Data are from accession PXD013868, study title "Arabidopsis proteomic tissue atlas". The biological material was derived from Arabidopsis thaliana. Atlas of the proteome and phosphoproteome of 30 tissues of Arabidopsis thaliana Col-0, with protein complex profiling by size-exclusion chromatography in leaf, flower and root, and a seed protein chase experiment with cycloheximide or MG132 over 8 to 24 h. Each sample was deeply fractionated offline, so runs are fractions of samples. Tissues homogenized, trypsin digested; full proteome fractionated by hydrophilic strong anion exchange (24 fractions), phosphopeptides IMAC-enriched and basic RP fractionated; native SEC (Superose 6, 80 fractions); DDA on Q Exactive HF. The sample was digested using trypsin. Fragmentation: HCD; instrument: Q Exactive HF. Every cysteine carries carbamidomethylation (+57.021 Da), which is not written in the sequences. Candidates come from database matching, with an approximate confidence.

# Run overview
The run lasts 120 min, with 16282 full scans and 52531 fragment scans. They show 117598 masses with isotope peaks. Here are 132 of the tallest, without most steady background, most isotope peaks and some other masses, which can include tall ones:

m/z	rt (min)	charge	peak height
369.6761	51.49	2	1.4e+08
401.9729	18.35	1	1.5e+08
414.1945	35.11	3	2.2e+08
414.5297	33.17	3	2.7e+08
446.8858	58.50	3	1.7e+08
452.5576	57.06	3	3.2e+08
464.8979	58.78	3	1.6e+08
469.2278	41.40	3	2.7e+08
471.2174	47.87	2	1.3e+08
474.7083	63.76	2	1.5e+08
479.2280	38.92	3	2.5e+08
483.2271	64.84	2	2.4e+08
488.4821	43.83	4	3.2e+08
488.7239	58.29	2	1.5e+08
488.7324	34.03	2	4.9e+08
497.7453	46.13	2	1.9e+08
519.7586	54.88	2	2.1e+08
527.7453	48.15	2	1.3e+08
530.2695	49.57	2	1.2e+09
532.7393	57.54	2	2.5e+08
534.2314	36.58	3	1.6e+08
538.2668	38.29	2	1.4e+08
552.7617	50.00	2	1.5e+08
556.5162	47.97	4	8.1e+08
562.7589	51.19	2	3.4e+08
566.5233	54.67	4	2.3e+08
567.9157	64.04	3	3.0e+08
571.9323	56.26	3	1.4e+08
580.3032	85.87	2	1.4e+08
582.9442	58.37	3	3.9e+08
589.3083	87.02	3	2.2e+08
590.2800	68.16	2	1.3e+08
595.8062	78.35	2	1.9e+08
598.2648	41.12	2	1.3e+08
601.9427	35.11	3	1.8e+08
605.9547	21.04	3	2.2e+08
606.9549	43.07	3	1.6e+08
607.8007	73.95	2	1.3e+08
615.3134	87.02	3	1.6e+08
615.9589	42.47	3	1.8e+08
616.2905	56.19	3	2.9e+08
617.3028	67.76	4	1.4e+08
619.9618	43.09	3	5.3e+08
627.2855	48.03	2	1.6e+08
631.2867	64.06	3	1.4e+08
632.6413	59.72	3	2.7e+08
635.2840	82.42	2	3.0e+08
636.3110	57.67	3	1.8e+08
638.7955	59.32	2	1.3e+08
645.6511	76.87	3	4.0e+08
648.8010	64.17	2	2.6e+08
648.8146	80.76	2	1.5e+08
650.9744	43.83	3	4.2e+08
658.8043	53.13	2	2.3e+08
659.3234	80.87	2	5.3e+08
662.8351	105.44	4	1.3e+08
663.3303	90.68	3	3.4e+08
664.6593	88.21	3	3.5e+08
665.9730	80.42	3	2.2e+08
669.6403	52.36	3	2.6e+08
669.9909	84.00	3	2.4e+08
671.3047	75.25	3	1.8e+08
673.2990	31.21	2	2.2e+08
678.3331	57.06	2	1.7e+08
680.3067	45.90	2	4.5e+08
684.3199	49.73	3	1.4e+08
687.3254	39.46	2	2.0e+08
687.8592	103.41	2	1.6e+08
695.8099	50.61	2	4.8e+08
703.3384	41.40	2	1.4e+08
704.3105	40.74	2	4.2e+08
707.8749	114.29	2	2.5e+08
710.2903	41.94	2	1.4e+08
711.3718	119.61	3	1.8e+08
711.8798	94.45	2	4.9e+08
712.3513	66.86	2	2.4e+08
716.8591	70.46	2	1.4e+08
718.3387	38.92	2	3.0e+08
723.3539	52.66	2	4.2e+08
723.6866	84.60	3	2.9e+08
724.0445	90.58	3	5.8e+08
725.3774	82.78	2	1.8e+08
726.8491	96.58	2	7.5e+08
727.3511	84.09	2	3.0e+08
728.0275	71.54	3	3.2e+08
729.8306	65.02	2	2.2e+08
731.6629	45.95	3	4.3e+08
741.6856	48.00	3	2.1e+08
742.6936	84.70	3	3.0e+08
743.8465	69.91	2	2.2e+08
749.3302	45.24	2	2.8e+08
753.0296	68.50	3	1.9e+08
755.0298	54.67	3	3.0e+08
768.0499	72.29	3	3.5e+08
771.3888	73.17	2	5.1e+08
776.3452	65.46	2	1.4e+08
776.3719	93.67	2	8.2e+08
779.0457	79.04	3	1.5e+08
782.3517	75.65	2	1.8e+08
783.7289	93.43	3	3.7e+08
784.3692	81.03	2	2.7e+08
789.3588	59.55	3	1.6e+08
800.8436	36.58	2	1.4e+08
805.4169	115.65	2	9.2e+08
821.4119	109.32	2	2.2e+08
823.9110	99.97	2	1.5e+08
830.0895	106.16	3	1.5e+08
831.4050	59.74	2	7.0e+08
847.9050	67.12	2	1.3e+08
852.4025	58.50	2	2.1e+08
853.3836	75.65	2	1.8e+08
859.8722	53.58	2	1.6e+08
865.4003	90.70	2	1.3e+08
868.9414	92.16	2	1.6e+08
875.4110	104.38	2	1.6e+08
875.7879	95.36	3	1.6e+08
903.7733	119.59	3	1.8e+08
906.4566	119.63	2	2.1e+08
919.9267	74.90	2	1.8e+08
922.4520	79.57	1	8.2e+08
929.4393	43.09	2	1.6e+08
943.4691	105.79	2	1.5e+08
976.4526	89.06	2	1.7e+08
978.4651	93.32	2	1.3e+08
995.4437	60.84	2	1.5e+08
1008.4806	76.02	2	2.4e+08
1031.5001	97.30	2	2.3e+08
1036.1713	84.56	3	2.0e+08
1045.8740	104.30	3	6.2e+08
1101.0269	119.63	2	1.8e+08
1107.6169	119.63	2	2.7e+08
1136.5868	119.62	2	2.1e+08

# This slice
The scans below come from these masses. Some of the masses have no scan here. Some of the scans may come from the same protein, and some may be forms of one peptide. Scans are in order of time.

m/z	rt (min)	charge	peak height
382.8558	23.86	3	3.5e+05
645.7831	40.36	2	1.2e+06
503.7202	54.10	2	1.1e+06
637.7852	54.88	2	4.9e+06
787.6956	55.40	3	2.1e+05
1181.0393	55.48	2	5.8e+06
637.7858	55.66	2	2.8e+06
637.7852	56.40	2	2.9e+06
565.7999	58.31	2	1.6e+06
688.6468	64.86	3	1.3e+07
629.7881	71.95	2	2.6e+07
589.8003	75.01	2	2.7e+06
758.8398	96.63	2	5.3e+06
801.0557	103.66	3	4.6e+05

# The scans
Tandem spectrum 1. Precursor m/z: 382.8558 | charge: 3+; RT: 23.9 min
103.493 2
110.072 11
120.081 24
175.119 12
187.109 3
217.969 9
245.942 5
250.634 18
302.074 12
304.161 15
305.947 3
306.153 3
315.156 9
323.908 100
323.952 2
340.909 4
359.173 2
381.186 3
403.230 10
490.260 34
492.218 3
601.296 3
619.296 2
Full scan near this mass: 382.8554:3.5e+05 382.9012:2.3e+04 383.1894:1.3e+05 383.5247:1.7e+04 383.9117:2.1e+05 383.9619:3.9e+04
Fragment ions:
110.07,imm. H
120.08,imm. F
175.12,y1+
304.16,y2+
381.19,b3+
403.23,y3+
490.26,y4+
601.30,y5-H2O+
619.30,y5+
Interpretation: HKDFESVER - almost certain
Source protein: Pentatricopeptide repeat-containing protein At3g61520, mitochondrial (At3g61520, Q9M316) (or a close relative)

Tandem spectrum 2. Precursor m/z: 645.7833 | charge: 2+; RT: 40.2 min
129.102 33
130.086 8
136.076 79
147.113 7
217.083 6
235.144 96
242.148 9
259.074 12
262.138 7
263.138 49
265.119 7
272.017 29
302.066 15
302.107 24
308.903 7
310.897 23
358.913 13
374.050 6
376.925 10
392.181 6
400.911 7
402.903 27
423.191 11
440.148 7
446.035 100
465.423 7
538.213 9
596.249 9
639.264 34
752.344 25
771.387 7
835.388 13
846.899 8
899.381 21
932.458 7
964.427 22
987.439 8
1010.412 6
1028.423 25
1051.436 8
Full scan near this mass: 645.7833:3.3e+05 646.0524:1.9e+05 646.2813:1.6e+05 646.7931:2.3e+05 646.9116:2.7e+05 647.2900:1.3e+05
Fragment ions:
129.10,y1-H2O+
130.09,y1-NH3+
136.08,imm. Y
147.11,y1+
217.08,int TD
235.14,a2+
263.14,b2+
392.18,b3+
423.19,y3+
440.15,int YEM(+15.99)
538.21,y4+
596.25,y9++
639.26,y5+
752.34,y6+
835.39,y7-CH4SO+
899.38,y7+
964.43,y8-CH4SO+
1010.41,y8-H2O+
1028.42,y8+
Interpretation: VYEM(+15.99)LTDM(+15.99)EK - almost certain
Source protein: Pentatricopeptide repeat-containing protein At3g61520, mitochondrial (At3g61520, Q9M316) (or a close relative)

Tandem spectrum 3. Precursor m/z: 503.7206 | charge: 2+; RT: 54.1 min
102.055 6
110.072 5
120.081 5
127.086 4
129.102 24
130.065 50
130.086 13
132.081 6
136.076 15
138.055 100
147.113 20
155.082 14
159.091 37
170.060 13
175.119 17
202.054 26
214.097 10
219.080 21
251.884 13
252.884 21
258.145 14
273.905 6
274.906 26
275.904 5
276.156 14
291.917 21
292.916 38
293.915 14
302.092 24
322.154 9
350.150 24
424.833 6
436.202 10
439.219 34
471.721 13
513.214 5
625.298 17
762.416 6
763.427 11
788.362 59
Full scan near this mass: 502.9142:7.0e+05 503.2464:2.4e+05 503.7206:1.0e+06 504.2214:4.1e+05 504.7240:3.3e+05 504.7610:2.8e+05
Fragment ions:
102.06,imm. E
129.10,y1-H2O+
130.09,y1-NH3+
136.08,imm. Y
147.11,y1+
155.08,b2-CH4SO+
159.09,imm. W
219.08,b2+
258.15,y2-H2O+
276.16,y2+
439.22,y3+
471.72,parent-CH4SO++
513.21,int YWY
625.30,y4+
788.36,y5+
Interpretation: AM(+15.99)YWYEK - almost certain
Source protein: Pentatricopeptide repeat-containing protein At3g61520, mitochondrial (At3g61520, Q9M316) (or a close relative)

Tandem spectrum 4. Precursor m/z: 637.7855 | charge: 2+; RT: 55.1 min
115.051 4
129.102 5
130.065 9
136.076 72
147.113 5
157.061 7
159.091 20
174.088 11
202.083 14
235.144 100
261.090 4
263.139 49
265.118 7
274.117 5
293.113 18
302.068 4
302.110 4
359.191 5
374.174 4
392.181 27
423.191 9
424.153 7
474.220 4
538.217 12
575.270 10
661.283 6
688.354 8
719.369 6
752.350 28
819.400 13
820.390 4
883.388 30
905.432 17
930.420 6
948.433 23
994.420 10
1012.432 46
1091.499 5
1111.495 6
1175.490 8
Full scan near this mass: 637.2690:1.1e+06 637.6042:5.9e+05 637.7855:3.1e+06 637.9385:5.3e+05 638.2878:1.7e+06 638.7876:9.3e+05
Against scan 2, the neutral mass is about 16.00 Da lighter. The peaks in common include that scan's b2+, b3+, y1+, y3+, y4+ and y6+. Shifted by that mass: scan 2's y7+ to 883.39, y8+ to 1012.43.
Fragment ions:
129.10,y1-H2O+
136.08,imm. Y
147.11,y1+
235.14,a2+
261.09,int EM
263.14,b2+
265.12,int YE-CO
293.11,int YE
359.19,y3-CH4SO+
374.17,b3-H2O+
392.18,b3+
423.19,y3+
424.15,int YEM
474.22,y4-CH4SO+
538.22,y4+
575.27,y5-CH4SO+
688.35,y6-CH4SO+
752.35,y6+
883.39,y7+
948.43,y8-CH4SO+
994.42,y8-H2O+
1012.43,y8+
1111.50,y9-CH4SO+
1175.49,y9+
Interpretation: VYEMLTDM(+15.99)EK - almost certain
Source protein: Pentatricopeptide repeat-containing protein At3g61520, mitochondrial (At3g61520, Q9M316) (or a close relative)

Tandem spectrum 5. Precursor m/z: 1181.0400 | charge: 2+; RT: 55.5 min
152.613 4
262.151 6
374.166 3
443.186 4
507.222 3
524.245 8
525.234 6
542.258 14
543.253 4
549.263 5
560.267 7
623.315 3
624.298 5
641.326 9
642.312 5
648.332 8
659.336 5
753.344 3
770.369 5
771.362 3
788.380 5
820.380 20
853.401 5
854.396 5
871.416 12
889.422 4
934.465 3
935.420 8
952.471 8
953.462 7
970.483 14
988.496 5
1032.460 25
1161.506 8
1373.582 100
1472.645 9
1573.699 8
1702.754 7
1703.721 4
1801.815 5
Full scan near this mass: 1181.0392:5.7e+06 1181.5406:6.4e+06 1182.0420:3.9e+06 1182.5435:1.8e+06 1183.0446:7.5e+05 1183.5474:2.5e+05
Fragment ions:
262.15,y2+
374.17,b4+
443.19,b5-H2O+
542.26,b6-H2O+
549.26,y5+
560.27,b6+
641.33,b7-H2O+
642.31,b7-NH3+
648.33,y6+
659.34,b7+
770.37,b8-H2O+
788.38,b8+
820.38,y8+
871.42,b9-H2O+
889.42,b9+
970.48,b10-H2O+
988.50,b10+
1032.46,y10+
1161.51,y11+
1373.58,y13+
1472.65,y14+
1573.70,y15+
1702.75,y16+
1801.82,y17+
Interpretation: TTNGSVVETVPDEPN(+0.98)GDVSAESR - almost certain
Source protein: Ribonuclease TUDOR 1 (TSN1, Q8VZG7)

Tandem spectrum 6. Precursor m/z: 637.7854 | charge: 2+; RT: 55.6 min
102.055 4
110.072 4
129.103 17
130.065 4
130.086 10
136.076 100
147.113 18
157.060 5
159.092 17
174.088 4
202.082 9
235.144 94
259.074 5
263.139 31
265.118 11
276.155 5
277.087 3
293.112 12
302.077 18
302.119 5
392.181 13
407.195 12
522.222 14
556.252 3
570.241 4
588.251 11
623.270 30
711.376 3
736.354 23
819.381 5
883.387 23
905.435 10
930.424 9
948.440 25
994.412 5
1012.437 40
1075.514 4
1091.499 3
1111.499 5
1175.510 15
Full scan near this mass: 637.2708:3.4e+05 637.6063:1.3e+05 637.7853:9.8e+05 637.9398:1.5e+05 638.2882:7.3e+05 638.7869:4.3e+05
The same precursor as scan 4. A modification may sit on another residue here, which would move the fragments between the two sites. Recurring here: that scan's b2+, b3+, y1+, y7+ and y8+.
Fragment ions:
102.06,imm. E
129.10,y1-H2O+
130.09,y1-NH3+
136.08,imm. Y
147.11,y1+
235.14,a2+
259.07,int EM(+15.99)-H2O
263.14,b2+
265.12,int YE-CO
276.16,y2+
277.09,int EM(+15.99)
293.11,int YE
392.18,b3+
407.20,y3+
522.22,y4+
556.25,y9-CH4SO++
588.25,y9++
623.27,y5+
736.35,y6+
883.39,y7+
994.41,y8-H2O+
1012.44,y8+
1111.50,y9-CH4SO+
Interpretation: VYEM(+15.99)LTDMEK - almost certain
Source protein: Pentatricopeptide repeat-containing protein At3g61520, mitochondrial (At3g61520, Q9M316) (or a close relative)

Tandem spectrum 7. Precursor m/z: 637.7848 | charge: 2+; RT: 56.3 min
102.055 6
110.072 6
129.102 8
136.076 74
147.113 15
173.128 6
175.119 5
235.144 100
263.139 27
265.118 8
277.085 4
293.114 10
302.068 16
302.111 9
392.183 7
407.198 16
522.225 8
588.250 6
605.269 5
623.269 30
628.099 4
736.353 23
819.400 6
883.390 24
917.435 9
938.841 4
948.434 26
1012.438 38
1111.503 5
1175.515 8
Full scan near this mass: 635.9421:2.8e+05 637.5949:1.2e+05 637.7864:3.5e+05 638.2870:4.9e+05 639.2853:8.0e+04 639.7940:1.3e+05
The same precursor as scan 6. The peaks in common include scan 6's y1+, y3+, y4+, y5+, y6+, y7+, y8+ and y9++.
Fragment ions:
102.06,imm. E
129.10,y1-H2O+
136.08,imm. Y
147.11,y1+
235.14,a2+
263.14,b2+
265.12,int YE-CO
277.09,int EM(+15.99)
293.11,int YE
392.18,b3+
407.20,y3+
522.23,y4+
588.25,y9++
605.27,y5-H2O+
623.27,y5+
736.35,y6+
883.39,y7+
948.43,y8-CH4SO+
1012.44,y8+
1111.50,y9-CH4SO+
1175.52,y9+
Interpretation: VYEM(+15.99)LTDMEK - almost certain
Source protein: Pentatricopeptide repeat-containing protein At3g61520, mitochondrial (At3g61520, Q9M316) (or a close relative)

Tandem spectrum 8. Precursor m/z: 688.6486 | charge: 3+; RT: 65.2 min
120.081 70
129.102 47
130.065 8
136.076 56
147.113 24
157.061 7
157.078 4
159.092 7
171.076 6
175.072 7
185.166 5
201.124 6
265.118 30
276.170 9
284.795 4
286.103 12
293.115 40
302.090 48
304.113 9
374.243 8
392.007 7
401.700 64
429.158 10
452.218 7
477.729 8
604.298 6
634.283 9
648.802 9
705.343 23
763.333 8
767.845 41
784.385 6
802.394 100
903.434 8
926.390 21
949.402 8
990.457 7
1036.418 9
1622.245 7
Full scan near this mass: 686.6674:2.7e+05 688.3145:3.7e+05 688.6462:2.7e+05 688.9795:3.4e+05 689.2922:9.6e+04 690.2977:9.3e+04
Fragment ions:
120.08,imm. F
129.10,y1-H2O+
136.08,imm. Y
147.11,y1+
265.12,a2+
276.17,int FK
293.12,b2+
374.24,y3+
401.70,y7++
452.22,y8++
604.30,y5+
705.34,y6+
784.39,y7-H2O+
802.39,y7+
903.43,y8+
926.39,b7+
990.46,y9+
Interpretation: YEFKQDDFSTPTDDLNK via the M+1 peak - almost certain
Source protein: Protein phosphatase EYA (EYA, O82162)

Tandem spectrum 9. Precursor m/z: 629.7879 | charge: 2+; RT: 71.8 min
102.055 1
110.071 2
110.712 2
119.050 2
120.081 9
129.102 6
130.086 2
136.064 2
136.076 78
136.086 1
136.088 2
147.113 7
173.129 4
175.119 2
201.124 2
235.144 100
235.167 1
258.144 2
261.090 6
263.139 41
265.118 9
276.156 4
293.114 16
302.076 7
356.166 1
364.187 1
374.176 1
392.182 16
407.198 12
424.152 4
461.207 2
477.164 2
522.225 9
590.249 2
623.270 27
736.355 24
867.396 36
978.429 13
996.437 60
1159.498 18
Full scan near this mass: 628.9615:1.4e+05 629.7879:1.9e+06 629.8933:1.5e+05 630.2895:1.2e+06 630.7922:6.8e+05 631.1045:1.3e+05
Compared with scan 7, the neutral mass is about 15.99 Da lighter. Recurring here: that scan's b2+, b3+, y1+, y3+, y4+, y5+ and y6+. Shifted by that mass: scan 7's y7+ to 867.40, y8+ to 996.44, y9+ to 1159.50.
Fragment ions:
102.06,imm. E
129.10,y1-H2O+
130.09,y1-NH3+
136.08,imm. Y
147.11,y1+
235.14,a2+
258.14,y2-H2O+
261.09,int EM
263.14,b2+
265.12,int YE-CO
276.16,y2+
293.11,int YE
364.19,a3+
374.18,b3-H2O+
392.18,b3+
407.20,y3+
424.15,int YEM
461.21,int MLTD
477.16,int TDME
522.23,y4+
623.27,y5+
736.36,y6+
867.40,y7+
978.43,y8-H2O+
996.44,y8+
1159.50,y9+
Interpretation: VYEMLTDMEK - almost certain
Source protein: Pentatricopeptide repeat-containing protein At3g61520, mitochondrial (At3g61520, Q9M316) (or a close relative)

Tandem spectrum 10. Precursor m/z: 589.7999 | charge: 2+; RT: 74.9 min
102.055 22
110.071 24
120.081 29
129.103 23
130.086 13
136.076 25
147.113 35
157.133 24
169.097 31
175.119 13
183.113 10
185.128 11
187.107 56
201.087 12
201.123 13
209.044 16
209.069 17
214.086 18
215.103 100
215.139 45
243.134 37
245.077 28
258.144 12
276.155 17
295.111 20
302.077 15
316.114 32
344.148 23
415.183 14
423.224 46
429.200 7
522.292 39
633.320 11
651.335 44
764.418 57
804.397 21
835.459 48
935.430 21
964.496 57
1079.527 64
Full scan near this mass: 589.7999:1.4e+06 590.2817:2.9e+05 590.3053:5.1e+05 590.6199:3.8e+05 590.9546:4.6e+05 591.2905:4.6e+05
Fragment ions:
102.06,imm. E
120.08,imm. F
129.10,y1-H2O+
130.09,y1-NH3+
147.11,y1+
157.13,int AL-CO
185.13,int AL
187.11,a2+
201.09,int EA
215.10,b2+
215.14,int LE-CO
243.13,int LE
245.08,int DE
258.14,y2-H2O+
276.16,y2+
316.11,int DEA
344.15,b3+
415.18,b4+
423.22,y3+
429.20,int DEAL
522.29,y4+
633.32,y5-H2O+
651.34,y5+
764.42,y6+
835.46,y7+
964.50,y8+
1079.53,y9+
Interpretation: VDEALEVFEK - almost certain
Source protein: Pentatricopeptide repeat-containing protein At3g61520, mitochondrial (At3g61520, Q9M316)

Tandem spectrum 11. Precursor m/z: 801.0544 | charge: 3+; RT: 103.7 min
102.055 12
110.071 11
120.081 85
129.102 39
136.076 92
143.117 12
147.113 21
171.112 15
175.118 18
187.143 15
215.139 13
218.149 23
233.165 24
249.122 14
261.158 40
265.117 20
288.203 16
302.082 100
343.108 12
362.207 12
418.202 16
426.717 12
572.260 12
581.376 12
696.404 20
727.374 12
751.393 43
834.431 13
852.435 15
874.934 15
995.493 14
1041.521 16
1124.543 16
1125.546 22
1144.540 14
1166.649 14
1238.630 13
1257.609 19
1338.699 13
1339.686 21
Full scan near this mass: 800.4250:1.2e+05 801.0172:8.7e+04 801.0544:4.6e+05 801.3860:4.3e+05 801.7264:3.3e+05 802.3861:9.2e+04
Fragment ions:
102.06,imm. E
110.07,imm. H
120.08,imm. F
129.10,y1-H2O+
136.08,imm. Y
147.11,y1+
218.15,y2+
265.12,int TY
418.20,b8-NH3++
426.72,b8++
581.38,y5+
696.40,y6+
751.39,b7+
834.43,b8-H2O+
852.44,b8+
1144.54,b10+
1257.61,y11+
Interpretation: SRGFGFVTYESEDMVDHLLAK - highly likely
Source protein: RRM domain-containing protein (C24_LOCUS24044, A0A5S9Y9L8)

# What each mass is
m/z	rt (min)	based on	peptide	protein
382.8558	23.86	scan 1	HKDFESVER	At3g61520 (or a close relative)
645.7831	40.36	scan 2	VYEM(+15.99)LTDM(+15.99)EK	At3g61520 (or a close relative)
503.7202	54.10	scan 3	AM(+15.99)YWYEK	At3g61520 (or a close relative)
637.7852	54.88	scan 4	VYEMLTDM(+15.99)EK	At3g61520 (or a close relative)
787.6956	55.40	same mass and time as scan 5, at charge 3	TTNGSVVETVPDEPN(+0.98)GDVSAESR	TSN1
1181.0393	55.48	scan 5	TTNGSVVETVPDEPN(+0.98)GDVSAESR	TSN1
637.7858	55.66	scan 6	VYEM(+15.99)LTDMEK	At3g61520 (or a close relative)
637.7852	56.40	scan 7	VYEM(+15.99)LTDMEK	At3g61520 (or a close relative)
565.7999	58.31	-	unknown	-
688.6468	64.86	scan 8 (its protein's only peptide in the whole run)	YEFKQDDFSTPTDDLNK via the M+1 peak	EYA (rests on one peptide)
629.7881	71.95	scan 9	VYEMLTDMEK	At3g61520 (or a close relative)
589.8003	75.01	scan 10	VDEALEVFEK	At3g61520
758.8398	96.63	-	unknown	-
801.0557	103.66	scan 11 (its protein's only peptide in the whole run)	SRGFGFVTYESEDMVDHLLAK	RRM domain-containing protein (A0A5S9Y9L8) (rests on one peptide)

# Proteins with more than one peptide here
- Scans 1, 2, 3, 4, 6, 7, 9 and 10: 4 peptides of Pentatricopeptide repeat-containing protein At3g61520, mitochondrial (At3g61520, Q9M316). These scans cover residues 345-354, 495-501, 565-574 and 594-602 of its 766 residues. 3 of the peptides could also come from a close relative.